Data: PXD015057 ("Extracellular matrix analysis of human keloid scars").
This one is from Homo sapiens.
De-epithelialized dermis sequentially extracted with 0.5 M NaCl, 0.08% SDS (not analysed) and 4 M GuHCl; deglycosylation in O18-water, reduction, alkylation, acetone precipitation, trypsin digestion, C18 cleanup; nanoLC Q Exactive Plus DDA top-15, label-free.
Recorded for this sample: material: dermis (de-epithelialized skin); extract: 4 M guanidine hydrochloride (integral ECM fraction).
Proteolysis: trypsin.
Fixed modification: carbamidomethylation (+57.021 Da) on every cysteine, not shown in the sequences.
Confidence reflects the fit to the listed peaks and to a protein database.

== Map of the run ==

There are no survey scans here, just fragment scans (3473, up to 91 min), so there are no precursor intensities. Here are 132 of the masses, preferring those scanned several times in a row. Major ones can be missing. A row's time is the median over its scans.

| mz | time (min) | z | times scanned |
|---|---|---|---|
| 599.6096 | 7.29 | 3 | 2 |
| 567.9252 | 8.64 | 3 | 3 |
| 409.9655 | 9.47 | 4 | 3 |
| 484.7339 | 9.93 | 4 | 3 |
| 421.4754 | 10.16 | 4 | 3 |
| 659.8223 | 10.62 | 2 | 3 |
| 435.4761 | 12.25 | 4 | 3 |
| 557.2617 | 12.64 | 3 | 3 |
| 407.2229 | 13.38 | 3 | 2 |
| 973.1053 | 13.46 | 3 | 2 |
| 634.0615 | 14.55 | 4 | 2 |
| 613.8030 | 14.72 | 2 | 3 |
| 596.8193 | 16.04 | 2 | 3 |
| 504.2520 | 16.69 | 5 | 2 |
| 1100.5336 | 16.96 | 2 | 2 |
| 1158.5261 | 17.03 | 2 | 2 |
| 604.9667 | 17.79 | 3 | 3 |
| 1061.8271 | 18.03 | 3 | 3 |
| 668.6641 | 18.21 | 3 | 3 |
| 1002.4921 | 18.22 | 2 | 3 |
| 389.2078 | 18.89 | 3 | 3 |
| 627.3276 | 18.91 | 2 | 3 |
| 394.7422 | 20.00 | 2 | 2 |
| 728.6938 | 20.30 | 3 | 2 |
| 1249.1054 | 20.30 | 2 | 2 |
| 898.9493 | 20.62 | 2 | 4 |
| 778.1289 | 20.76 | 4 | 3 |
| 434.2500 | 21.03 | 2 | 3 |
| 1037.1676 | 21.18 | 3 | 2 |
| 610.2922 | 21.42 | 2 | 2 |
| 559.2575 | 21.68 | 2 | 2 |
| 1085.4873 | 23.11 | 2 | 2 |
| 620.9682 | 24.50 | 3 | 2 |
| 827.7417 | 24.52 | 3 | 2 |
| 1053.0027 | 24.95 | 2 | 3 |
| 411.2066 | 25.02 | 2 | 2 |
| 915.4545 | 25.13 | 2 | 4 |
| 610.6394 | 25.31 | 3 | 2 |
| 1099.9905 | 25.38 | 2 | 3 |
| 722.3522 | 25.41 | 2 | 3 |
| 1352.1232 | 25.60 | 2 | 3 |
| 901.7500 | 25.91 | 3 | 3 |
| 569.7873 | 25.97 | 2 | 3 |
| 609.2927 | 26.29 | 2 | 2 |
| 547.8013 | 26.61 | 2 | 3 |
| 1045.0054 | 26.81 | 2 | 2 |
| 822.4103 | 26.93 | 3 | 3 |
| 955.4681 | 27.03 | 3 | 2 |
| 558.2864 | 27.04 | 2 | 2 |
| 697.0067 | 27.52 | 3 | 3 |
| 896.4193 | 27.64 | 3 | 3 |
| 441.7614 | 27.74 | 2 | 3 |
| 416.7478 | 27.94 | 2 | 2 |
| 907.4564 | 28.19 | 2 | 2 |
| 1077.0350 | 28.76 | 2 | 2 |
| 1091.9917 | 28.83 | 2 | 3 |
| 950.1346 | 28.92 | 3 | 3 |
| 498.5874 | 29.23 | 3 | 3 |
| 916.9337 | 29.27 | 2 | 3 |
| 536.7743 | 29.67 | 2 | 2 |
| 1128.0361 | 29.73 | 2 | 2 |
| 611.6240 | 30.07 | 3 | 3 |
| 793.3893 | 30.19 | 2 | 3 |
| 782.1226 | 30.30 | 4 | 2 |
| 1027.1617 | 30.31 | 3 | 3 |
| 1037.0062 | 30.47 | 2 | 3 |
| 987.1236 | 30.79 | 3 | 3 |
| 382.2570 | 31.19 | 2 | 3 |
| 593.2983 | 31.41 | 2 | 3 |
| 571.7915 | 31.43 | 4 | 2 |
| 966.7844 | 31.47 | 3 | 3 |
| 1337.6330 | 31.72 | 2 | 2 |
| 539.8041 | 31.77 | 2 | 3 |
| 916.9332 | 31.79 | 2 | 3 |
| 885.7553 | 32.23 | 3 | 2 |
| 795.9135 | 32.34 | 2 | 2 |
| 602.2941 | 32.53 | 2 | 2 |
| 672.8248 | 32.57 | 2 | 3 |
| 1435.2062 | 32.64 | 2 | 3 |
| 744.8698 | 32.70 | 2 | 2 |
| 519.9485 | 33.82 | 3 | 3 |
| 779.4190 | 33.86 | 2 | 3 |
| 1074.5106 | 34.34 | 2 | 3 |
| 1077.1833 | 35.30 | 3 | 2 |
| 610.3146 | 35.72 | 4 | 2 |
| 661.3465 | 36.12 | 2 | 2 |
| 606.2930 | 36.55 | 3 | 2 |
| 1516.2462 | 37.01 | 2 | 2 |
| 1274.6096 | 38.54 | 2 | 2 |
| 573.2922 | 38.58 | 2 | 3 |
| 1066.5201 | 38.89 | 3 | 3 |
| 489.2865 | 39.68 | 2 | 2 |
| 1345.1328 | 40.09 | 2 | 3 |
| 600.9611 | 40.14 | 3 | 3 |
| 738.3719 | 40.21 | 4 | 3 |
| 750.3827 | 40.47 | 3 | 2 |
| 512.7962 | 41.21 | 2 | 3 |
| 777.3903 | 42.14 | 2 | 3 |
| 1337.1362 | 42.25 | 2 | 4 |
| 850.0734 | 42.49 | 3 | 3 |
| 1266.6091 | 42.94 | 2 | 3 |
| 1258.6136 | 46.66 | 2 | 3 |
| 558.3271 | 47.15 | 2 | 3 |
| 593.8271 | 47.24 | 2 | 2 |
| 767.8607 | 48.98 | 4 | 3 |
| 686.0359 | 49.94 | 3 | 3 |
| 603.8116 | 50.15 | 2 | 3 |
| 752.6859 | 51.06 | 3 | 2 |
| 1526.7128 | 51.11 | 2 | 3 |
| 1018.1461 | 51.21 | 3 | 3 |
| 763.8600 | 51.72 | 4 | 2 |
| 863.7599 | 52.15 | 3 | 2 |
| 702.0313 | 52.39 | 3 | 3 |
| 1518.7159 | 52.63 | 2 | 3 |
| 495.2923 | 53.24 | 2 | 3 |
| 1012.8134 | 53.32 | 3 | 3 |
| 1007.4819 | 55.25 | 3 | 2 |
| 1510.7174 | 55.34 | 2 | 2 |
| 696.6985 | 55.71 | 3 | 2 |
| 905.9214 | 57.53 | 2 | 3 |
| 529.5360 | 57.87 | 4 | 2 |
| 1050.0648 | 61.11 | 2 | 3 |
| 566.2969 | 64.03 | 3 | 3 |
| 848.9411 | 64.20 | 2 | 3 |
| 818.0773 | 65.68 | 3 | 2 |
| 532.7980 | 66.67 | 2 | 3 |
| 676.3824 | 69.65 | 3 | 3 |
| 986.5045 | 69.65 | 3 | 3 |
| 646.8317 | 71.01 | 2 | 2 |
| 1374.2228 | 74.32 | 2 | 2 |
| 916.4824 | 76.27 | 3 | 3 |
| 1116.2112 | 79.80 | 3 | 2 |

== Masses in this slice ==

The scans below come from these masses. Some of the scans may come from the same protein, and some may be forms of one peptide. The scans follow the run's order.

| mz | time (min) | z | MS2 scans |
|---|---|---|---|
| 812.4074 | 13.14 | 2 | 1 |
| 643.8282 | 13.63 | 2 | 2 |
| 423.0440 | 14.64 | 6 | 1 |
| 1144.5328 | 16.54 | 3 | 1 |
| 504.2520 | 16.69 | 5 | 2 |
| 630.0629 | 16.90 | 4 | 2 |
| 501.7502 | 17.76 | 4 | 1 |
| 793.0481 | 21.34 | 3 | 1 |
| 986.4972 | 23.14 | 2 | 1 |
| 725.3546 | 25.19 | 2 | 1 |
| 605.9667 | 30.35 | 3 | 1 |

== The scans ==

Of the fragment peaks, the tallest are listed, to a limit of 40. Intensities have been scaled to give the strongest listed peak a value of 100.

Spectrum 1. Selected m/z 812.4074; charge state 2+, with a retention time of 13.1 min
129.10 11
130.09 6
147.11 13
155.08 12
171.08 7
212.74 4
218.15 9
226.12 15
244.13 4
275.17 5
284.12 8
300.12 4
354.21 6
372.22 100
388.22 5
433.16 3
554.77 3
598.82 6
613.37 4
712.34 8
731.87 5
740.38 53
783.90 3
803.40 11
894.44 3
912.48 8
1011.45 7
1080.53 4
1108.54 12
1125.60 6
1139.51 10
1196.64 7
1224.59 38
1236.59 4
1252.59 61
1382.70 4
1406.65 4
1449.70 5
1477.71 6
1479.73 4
Best hit: GSPGEAGRP[+15.9949]GEAGLPGAK
ID confidence: fair
Source protein: Collagen alpha-1(I) chain (COL1A1, P02452), if the peptide is right
Fragment annotation: {"372.22": "y4", "1252.59": "b14", "740.38": "y16^2", "1224.59": "a14", "226.12": "internal-PGA", "147.11": "y1", "155.08": "internal-PG", "803.40": "parent-H2O^2", "129.10": "y1-H2O", "1139.51": "b13", "218.15": "y2", "712.34": "b8", "912.48": "y10", "284.12": "internal-PGE", "171.08": "internal-P[+15.9949]G", "1011.45": "b11", "1196.64": "y13", "130.09": "y1-NH3", "1477.71": "b17", "598.82": "y13^2", "354.21": "y4-H2O", "1125.60": "y12", "275.17": "y3", "731.87": "y16-NH3^2", "1449.70": "a17", "1382.70": "y15", "1406.65": "b16", "613.37": "y7", "300.12": "internal-P[+15.9949]GE", "783.90": "y17^2"}

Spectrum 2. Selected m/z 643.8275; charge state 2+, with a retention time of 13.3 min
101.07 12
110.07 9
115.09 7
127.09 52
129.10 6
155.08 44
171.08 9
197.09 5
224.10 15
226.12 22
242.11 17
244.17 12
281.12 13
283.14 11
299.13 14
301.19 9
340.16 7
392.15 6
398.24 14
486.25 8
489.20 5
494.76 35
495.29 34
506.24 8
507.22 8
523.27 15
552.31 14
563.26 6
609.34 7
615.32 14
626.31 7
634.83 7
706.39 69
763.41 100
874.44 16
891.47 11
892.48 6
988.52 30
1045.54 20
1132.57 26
Best hit: GPSGPQGPGGPPGPK
ID confidence: firm
Source protein: Collagen alpha-1(I) chain (COL1A1, P02452)
Fragment annotation: {"763.41": "y9", "706.39": "y8", "127.09": "a2", "155.08": "b2", "494.76": "y11^2", "495.29": "y5", "988.52": "y11", "1132.57": "y13", "226.12": "internal-PQ", "1045.54": "y12", "242.11": "b3", "874.44": "y10-NH3", "224.10": "b3-H2O", "523.27": "y12^2", "552.31": "y6", "299.13": "b4", "615.32": "y14^2", "398.24": "y4", "281.12": "b4-H2O", "244.17": "y2", "101.07": "immonium Q", "891.47": "y10", "283.14": "internal-GPQ", "301.19": "y3", "506.24": "b6-H2O", "486.25": "y11-NH3^2", "507.22": "b6-NH3", "340.16": "internal-GPQG", "634.83": "parent-H2O^2", "609.34": "y7", "129.10": "y1-H2O", "563.26": "b7-H2O"}

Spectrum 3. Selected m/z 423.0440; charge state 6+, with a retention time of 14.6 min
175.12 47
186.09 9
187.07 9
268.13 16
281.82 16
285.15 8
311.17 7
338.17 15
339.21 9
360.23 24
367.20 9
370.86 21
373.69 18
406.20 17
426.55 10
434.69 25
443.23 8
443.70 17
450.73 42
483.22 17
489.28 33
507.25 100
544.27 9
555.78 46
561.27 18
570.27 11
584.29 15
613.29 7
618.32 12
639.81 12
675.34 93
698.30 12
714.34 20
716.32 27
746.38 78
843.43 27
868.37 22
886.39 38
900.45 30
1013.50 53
Best hit: GDTGAKGEP[+15.9949]GPVGVQGPP[+15.9949]GPAGEEGKR
ID confidence: fair
Source protein: Collagen alpha-1(I) chain (COL1A1, P02452), if the peptide is right
Fragment annotation: {"507.25": "y10^2", "675.34": "y6", "746.38": "y7", "1013.50": "y10", "175.12": "y1", "555.78": "y11^2", "450.73": "y9^2", "886.39": "b10", "489.28": "y4", "900.45": "y9", "843.43": "y8", "716.32": "b8", "434.69": "b10-H2O^2", "360.23": "y3", "868.37": "b10-H2O", "370.86": "y11^3", "561.27": "b13-H2O^2", "373.69": "y7^2", "483.22": "b11-H2O^2", "443.70": "b10^2", "268.13": "internal-P[+15.9949]GP", "281.82": "y8^3", "584.29": "y12^2", "338.17": "y6^2", "618.32": "y5", "639.81": "y13-NH3^2", "570.27": "b13^2", "187.07": "internal-GE", "367.20": "internal-P[+15.9949]GPV", "186.09": "internal-QG", "285.15": "internal-GVQ", "311.17": "internal-GPVG"}

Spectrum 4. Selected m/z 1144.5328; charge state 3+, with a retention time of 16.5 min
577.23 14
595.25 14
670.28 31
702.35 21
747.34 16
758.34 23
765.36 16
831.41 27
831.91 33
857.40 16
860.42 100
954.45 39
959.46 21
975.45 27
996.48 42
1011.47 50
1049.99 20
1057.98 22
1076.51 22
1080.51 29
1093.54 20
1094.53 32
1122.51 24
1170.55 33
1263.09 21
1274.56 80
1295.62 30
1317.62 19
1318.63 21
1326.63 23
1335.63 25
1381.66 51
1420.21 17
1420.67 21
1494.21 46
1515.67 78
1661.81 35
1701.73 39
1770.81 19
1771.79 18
Best hit: GNSGEPGAP[+15.9949]GSKGDTGAKGEP[+15.9949]GPVGVQGPP[+15.9949]GPAGEEGK
ID confidence: speculative
Source protein: Collagen alpha-1(I) chain (COL1A1, P02452), if the peptide is right
Fragment annotation: {"1381.66": "y30^2", "1011.47": "y11", "1494.21": "y33^2", "954.45": "y10", "1661.81": "y18", "831.91": "y18^2+i", "1094.53": "y24-NH3^2", "670.28": "b8", "1295.62": "y14", "831.41": "y18^2", "1335.63": "b30-H2O^2", "1122.51": "y12-NH3", "857.40": "y9"}

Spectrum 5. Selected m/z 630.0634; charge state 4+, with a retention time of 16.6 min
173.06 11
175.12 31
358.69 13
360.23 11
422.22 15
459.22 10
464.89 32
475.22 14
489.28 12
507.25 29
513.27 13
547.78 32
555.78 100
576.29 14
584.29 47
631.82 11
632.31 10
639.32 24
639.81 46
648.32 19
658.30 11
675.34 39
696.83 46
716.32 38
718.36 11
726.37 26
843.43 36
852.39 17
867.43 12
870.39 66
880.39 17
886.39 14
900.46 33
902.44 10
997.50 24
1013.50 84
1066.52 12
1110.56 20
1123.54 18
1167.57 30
Best hit: GDTGAKGEPGPVGVQGPP[+15.9949]GPAGEEGKR
ID confidence: good
Source protein: Collagen alpha-1(I) chain (COL1A1, P02452)
Fragment annotation: {"555.78": "y11^2", "1013.50": "y10", "870.39": "b10", "584.29": "y12^2", "639.81": "y13-NH3^2", "675.34": "y6", "716.32": "b8", "843.43": "y8", "900.46": "y9", "175.12": "y1", "1167.57": "y12", "507.25": "y10^2", "726.37": "y15^2", "639.32": "y13-H2O^2", "1110.56": "y11", "648.32": "y13^2", "1123.54": "b13", "852.39": "b10-H2O", "422.22": "y8^2", "475.22": "b11-H2O^2", "1066.52": "b12", "489.28": "y4", "360.23": "y3", "173.06": "b2"}

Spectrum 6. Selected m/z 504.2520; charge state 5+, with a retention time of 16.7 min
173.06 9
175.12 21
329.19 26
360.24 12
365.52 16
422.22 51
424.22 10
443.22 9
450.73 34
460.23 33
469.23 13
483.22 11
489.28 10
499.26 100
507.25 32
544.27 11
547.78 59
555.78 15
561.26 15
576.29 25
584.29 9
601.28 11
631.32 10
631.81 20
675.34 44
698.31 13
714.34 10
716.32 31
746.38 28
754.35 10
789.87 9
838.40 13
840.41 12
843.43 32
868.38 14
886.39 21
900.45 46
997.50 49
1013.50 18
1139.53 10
Same neutral mass as scan 5, in a different charge state and at about the same time. A modification may sit on another residue here, which would move the fragments between the two sites. The peaks in common include that scan's b8, y1, y3, y4, y6, y8, y8^2 and y9.
Best hit: GDTGAKGEP[+15.9949]GPVGVQGPPGPAGEEGKR
ID confidence: fair
Source protein: Collagen alpha-1(I) chain (COL1A1, P02452), if the peptide is right
Fragment annotation: {"499.26": "y10^2", "547.78": "y11^2", "422.22": "y8^2", "997.50": "y10", "900.45": "y9", "675.34": "y6", "450.73": "y9^2", "843.43": "y8", "716.32": "b8", "746.38": "y7", "576.29": "y12^2", "175.12": "y1", "886.39": "b10", "631.81": "y13-NH3^2", "365.52": "y11^3", "561.26": "b13-H2O^2", "868.38": "b10-H2O", "698.31": "b8-H2O", "360.24": "y3", "483.22": "b11-H2O^2", "1139.53": "b13", "489.28": "y4", "631.32": "y13-H2O^2", "424.22": "internal-P[+15.9949]GPVG", "173.06": "b2"}

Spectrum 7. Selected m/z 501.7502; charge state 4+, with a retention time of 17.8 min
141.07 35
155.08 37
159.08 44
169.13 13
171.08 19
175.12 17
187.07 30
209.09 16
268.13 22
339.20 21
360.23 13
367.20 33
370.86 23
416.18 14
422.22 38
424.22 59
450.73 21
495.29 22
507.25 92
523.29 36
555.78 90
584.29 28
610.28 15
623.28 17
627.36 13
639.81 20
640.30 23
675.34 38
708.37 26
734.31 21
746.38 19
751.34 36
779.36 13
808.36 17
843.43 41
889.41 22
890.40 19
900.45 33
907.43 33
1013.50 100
Compared with scan 5, this peptide measures about 513.25 Da lighter. The peaks in common include that scan's y6, y8, y8^2, y9, y10, y10^2, y11^2 and y12^2. Shifted by that mass: scan 5's b13 to 610.28 (b7 here).
Best hit: GEP[+15.9949]GPVGVQGPP[+15.9949]GPAGEEGKR
ID confidence: fair
Other possibilities: GEPGP[+15.9949]VGVQGPP[+15.9949]GPAGEEGKR, speculative
Source protein: Collagen alpha-1(I) chain (COL1A1, P02452), if the peptide is right
Fragment annotation under the best match: {"1013.50": "y10", "507.25": "y10^2", "555.78": "y11^2", "424.22": "internal-P[+15.9949]GPVG", "159.08": "a2", "843.43": "y8", "422.22": "y8^2", "675.34": "y6", "155.08": "internal-GP", "523.29": "internal-P[+15.9949]GPVGV", "367.20": "internal-P[+15.9949]GPV", "900.45": "y9", "187.07": "b2", "584.29": "y12^2", "640.30": "y13-NH3^2+i", "370.86": "y11^3", "268.13": "internal-P[+15.9949]GP", "450.73": "y9^2", "639.81": "y13-NH3^2", "171.08": "internal-P[+15.9949]G", "746.38": "y7", "175.12": "y1", "610.28": "b7", "360.23": "y3"}

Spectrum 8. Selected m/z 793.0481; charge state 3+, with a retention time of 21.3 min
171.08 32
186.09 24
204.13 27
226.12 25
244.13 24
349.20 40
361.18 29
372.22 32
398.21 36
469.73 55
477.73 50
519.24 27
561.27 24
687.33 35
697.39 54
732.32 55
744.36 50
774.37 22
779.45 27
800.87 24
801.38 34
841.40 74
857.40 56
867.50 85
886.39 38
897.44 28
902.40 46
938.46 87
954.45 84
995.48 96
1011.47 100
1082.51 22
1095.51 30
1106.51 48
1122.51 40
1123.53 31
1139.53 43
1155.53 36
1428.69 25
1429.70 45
Best hit: none found

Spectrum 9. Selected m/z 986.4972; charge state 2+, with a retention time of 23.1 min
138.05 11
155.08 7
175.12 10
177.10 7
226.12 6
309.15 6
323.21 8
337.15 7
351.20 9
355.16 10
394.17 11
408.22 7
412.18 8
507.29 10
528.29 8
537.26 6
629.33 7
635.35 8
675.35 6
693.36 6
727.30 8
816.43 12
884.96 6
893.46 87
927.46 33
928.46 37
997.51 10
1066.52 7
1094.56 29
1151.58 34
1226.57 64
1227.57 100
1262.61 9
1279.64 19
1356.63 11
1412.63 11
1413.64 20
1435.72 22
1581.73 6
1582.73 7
Best hit: GEPGPVGVQGPPGPAGEEGKR
ID confidence: good
Source protein: Collagen alpha-1(I) chain (COL1A1, P02452)
Fragment annotation: {"893.46": "y19^2", "1151.58": "y12", "1094.56": "y11", "1435.72": "y15", "1279.64": "y13", "816.43": "y17^2", "997.51": "y10", "507.29": "internal-PGPVGV", "355.16": "internal-PAGE", "175.12": "y1", "1262.61": "y13-NH3", "351.20": "internal-PGPV", "408.22": "internal-PGPVG", "226.12": "internal-GPA", "693.36": "b8", "884.96": "y19-NH3^2", "537.26": "b6", "675.35": "y6", "309.15": "internal-GPPG"}

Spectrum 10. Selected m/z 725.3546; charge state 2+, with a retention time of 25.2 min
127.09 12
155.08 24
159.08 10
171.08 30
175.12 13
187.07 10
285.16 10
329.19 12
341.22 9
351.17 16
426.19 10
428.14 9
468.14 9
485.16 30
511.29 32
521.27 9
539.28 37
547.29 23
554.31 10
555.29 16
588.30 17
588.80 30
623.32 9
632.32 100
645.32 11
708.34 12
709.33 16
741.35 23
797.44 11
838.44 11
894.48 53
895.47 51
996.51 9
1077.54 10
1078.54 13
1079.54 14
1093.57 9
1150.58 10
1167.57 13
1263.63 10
Best hit: GEP[+15.9949]GPTGLP[+15.9949]GPPGER
ID confidence: fair
Source protein: Collagen alpha-1(I) chain (COL1A1, P02452), if the peptide is right
Fragment annotation: {"632.32": "y13^2", "539.28": "internal-P[+15.9949]GPTGL", "547.29": "y11^2", "555.29": "y5", "175.12": "y1", "838.44": "y8", "1150.58": "y12", "159.08": "a2", "1263.63": "y13", "187.07": "b2", "1093.57": "y11", "623.32": "y13-H2O^2", "996.51": "y10"}

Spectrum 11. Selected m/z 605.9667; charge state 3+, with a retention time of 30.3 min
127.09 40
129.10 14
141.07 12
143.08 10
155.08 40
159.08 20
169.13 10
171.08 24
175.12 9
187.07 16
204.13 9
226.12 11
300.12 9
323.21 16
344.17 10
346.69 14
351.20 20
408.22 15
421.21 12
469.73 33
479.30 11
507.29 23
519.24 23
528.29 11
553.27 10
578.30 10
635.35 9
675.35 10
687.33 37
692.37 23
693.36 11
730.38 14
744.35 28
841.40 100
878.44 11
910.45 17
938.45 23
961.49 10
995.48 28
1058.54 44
Against scan 9, the neutral mass is about 156.10 Da lighter. Shifted by that mass: scan 9's y6 to 519.24 (y5 here), y10 to 841.40 (y9 here), y11 to 938.45 (y10 here), y12 to 995.48 (y11 here).
Best hit: GEPGPVGVQGPPGPAGEEGK
ID confidence: good
Source protein: Collagen alpha-1(I) chain (COL1A1, P02452)
Fragment annotation: {"841.40": "y9", "127.09": "internal-PG-CO", "155.08": "internal-PG", "687.33": "y7", "469.73": "y10^2", "995.48": "y11", "744.35": "y8", "519.24": "y5", "938.45": "y10", "507.29": "internal-PGPVGV", "159.08": "a2", "351.20": "internal-PGPV", "187.07": "b2", "408.22": "internal-PGPVG", "129.10": "y1-H2O", "421.21": "y9^2", "226.12": "internal-GPA", "878.44": "b10", "675.35": "b8-H2O", "344.17": "y7^2", "553.27": "y12-H2O^2", "204.13": "y2"}

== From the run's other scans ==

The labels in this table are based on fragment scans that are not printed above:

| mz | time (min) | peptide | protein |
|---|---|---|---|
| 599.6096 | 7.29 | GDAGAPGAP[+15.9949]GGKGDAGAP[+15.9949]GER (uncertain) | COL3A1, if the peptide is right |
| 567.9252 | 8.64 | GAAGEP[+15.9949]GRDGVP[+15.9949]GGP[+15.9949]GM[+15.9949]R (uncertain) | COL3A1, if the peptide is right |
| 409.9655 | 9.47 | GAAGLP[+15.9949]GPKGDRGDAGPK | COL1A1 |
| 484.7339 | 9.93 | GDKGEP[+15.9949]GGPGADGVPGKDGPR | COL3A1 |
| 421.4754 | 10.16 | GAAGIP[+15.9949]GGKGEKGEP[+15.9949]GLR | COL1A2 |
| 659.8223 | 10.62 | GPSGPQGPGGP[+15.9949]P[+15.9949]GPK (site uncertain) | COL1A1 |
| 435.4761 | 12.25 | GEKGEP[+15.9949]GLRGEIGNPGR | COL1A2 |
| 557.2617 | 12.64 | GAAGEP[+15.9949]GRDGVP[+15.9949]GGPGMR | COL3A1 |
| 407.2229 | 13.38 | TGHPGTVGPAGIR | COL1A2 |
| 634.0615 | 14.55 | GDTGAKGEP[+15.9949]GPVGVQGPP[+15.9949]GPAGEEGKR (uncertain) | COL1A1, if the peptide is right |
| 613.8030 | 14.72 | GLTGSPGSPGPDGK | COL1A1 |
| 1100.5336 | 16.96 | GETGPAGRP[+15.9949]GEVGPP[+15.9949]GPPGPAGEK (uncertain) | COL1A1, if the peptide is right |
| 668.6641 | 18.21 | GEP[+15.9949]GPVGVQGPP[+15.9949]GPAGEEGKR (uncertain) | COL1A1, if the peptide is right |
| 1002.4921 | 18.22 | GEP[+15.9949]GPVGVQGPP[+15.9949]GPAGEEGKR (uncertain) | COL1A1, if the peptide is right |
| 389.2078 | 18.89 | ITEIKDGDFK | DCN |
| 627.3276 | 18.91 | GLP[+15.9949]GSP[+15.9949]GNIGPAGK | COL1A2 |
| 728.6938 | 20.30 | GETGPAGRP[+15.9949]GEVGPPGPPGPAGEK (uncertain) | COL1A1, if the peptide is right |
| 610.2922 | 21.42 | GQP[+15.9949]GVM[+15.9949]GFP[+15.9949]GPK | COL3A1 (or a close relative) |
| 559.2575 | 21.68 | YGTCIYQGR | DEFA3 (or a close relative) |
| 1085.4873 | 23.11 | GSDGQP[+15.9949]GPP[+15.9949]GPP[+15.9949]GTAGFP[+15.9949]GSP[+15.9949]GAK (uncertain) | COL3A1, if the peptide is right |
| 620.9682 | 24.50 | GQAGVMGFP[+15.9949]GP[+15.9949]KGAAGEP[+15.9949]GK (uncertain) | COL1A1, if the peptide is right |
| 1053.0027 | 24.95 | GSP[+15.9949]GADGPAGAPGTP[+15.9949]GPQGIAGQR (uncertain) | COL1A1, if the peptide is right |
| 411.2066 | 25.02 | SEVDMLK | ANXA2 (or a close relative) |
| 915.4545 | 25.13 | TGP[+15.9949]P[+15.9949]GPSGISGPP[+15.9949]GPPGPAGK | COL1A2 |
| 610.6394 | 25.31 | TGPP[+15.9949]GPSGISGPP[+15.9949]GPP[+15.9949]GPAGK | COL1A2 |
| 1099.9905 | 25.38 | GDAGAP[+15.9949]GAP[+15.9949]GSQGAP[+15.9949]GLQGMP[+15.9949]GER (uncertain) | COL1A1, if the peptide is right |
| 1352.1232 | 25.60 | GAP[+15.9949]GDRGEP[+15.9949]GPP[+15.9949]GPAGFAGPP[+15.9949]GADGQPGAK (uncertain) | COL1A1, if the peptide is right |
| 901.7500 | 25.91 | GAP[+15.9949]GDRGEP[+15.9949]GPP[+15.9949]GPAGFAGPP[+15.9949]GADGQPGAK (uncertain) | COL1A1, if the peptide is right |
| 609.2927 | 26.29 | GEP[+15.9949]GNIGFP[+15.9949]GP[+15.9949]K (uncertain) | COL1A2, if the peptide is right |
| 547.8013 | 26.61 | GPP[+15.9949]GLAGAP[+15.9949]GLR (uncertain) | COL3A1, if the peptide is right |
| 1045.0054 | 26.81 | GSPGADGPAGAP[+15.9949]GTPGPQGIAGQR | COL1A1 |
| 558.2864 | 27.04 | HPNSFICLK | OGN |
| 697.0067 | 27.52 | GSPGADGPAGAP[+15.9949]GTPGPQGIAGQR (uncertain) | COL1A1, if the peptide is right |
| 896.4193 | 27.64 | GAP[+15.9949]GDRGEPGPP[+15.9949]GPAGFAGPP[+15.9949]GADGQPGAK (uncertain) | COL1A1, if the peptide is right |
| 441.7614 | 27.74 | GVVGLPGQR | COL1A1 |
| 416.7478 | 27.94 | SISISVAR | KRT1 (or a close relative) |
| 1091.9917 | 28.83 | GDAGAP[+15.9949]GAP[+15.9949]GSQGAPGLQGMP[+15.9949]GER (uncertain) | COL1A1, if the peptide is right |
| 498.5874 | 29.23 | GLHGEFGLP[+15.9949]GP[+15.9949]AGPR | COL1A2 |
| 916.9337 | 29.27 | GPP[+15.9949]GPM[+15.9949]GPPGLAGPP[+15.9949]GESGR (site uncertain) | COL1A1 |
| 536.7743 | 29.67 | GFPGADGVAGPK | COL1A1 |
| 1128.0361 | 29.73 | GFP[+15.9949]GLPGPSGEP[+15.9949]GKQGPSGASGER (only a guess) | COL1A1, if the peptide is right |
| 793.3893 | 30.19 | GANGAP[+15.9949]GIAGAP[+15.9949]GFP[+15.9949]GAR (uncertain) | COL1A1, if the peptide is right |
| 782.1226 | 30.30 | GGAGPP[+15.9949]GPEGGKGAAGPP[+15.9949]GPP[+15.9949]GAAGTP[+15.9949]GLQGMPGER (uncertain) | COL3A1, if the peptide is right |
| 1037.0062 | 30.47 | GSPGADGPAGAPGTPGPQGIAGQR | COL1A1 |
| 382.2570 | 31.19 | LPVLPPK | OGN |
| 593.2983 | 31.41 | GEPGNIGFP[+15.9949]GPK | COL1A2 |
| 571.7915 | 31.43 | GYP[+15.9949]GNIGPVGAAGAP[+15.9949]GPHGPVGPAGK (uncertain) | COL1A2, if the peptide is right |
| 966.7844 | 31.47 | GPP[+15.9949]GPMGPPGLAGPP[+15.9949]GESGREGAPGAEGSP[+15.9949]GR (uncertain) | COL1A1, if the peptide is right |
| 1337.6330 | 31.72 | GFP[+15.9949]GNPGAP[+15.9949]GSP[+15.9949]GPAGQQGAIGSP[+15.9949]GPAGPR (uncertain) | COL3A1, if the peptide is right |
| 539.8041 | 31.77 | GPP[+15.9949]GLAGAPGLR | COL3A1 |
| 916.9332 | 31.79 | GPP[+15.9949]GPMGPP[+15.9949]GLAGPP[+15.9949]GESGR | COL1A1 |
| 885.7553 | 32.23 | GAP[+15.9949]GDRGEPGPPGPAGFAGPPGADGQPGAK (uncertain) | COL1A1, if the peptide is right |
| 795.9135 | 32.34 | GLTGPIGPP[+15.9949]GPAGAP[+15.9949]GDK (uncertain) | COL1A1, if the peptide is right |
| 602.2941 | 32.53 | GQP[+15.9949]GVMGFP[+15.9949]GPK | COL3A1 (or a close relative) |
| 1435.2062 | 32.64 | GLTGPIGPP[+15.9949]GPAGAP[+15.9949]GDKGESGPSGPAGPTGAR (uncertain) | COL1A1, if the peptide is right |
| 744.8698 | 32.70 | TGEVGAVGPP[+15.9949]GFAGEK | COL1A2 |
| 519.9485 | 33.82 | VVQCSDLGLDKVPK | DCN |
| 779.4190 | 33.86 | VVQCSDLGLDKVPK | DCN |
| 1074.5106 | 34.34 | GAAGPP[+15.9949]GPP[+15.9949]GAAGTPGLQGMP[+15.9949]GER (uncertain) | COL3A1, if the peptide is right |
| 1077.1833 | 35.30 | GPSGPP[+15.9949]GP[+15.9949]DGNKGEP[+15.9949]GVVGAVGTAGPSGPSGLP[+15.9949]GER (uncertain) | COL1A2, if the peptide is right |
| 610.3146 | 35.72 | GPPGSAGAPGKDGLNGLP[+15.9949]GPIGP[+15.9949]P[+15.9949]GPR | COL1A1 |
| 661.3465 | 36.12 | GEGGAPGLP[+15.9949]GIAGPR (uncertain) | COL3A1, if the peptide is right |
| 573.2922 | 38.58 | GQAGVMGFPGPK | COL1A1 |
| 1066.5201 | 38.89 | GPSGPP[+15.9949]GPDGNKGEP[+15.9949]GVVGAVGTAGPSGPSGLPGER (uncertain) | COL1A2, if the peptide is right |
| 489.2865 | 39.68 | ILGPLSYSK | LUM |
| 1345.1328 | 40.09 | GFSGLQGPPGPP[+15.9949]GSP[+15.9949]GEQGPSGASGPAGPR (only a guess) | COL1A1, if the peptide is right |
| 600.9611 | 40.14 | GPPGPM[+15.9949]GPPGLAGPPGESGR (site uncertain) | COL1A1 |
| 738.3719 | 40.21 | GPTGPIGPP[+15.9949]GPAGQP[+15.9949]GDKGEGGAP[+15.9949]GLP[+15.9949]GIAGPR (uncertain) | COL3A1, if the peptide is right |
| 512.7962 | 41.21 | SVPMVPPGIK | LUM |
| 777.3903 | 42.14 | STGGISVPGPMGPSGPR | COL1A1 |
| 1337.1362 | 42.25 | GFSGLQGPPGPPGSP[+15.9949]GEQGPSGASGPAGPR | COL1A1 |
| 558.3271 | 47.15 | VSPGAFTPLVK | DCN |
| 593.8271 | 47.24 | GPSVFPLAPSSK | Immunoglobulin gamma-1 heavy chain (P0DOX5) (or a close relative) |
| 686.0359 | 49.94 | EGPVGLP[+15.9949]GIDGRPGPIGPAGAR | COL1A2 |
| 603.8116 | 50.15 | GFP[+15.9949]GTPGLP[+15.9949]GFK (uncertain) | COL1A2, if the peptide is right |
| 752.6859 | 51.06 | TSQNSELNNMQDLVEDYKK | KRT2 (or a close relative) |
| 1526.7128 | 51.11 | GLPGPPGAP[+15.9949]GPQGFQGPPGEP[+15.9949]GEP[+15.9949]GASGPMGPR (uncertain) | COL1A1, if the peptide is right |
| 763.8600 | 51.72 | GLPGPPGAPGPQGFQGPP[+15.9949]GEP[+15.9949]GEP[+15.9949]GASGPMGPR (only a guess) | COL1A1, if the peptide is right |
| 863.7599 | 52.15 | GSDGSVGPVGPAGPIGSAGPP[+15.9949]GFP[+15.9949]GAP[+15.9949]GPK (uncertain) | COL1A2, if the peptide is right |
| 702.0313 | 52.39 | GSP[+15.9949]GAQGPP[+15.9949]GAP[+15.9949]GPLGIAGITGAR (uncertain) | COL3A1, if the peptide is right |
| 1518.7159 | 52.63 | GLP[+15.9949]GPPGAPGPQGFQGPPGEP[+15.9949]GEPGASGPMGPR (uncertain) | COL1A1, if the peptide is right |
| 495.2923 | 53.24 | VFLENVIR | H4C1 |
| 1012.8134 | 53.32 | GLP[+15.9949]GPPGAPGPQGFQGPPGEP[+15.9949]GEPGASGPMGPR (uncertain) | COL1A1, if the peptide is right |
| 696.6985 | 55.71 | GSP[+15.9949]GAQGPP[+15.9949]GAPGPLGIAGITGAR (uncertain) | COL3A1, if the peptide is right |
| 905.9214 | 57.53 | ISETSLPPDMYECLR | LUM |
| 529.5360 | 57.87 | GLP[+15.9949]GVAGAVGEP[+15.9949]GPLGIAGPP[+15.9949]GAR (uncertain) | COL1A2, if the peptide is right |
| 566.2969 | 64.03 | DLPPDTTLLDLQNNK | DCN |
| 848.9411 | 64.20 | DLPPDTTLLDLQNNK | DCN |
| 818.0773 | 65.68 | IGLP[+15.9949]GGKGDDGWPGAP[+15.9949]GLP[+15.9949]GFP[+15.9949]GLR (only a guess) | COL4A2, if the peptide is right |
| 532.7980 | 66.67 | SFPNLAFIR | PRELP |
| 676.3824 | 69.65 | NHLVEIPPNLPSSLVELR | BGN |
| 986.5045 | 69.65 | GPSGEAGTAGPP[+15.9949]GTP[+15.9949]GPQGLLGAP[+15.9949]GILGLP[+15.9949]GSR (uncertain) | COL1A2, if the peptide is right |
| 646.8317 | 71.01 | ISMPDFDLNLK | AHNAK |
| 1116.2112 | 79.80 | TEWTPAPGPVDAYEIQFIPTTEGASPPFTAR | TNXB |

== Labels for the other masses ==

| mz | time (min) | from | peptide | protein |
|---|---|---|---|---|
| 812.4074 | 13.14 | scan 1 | GSPGEAGRP[+15.9949]GEAGLPGAK (uncertain) | COL1A1, if the peptide is right |
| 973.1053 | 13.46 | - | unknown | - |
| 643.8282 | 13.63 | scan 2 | GPSGPQGPGGPPGPK | COL1A1 |
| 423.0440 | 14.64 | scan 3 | GDTGAKGEP[+15.9949]GPVGVQGPP[+15.9949]GPAGEEGKR (uncertain) | COL1A1, if the peptide is right |
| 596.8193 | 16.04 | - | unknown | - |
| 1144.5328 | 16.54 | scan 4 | GNSGEPGAP[+15.9949]GSKGDTGAKGEP[+15.9949]GPVGVQGPP[+15.9949]GPAGEEGK (only a guess) | COL1A1, if the peptide is right |
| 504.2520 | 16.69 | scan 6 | GDTGAKGEP[+15.9949]GPVGVQGPPGPAGEEGKR (uncertain) | COL1A1, if the peptide is right |
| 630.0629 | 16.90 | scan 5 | GDTGAKGEPGPVGVQGPP[+15.9949]GPAGEEGKR | COL1A1 |
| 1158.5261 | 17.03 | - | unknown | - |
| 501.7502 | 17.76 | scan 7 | GEP[+15.9949]GPVGVQGPP[+15.9949]GPAGEEGKR (uncertain) | COL1A1, if the peptide is right |
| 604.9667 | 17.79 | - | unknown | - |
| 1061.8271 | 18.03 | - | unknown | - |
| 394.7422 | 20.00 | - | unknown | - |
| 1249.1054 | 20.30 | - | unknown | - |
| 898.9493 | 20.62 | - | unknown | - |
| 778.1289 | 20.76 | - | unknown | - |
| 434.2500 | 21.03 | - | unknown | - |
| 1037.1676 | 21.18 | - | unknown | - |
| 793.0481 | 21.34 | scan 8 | unknown | - |
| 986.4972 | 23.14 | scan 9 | GEPGPVGVQGPPGPAGEEGKR | COL1A1 |
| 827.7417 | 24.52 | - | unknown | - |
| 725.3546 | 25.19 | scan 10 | GEP[+15.9949]GPTGLP[+15.9949]GPPGER (uncertain) | COL1A1, if the peptide is right |
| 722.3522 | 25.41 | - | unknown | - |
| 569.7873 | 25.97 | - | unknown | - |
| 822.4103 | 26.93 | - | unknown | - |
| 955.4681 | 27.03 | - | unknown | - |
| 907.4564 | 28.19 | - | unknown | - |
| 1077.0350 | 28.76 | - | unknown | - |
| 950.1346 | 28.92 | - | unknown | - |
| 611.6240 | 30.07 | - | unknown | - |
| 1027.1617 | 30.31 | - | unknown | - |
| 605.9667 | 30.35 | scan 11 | GEPGPVGVQGPPGPAGEEGK | COL1A1 |
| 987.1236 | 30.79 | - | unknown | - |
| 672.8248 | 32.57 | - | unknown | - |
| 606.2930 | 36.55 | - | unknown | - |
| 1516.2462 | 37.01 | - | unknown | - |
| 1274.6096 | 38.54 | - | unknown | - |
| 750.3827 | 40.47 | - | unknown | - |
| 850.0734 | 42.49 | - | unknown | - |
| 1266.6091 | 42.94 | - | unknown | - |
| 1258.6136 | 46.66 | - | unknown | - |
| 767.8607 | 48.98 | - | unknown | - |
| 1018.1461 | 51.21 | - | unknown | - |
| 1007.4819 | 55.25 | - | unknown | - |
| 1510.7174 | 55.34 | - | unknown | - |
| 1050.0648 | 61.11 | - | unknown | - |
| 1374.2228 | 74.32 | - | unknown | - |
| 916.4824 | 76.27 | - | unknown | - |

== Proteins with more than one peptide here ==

- Scans 2, 5, 9 and 11: 4 peptides of Collagen alpha-1(I) chain (COL1A1, P02452). These scans cover residues 416-430 and 443-469 of its 1464 residues. Scans 1, 3, 4, 6, 7 and 10 may belong here too.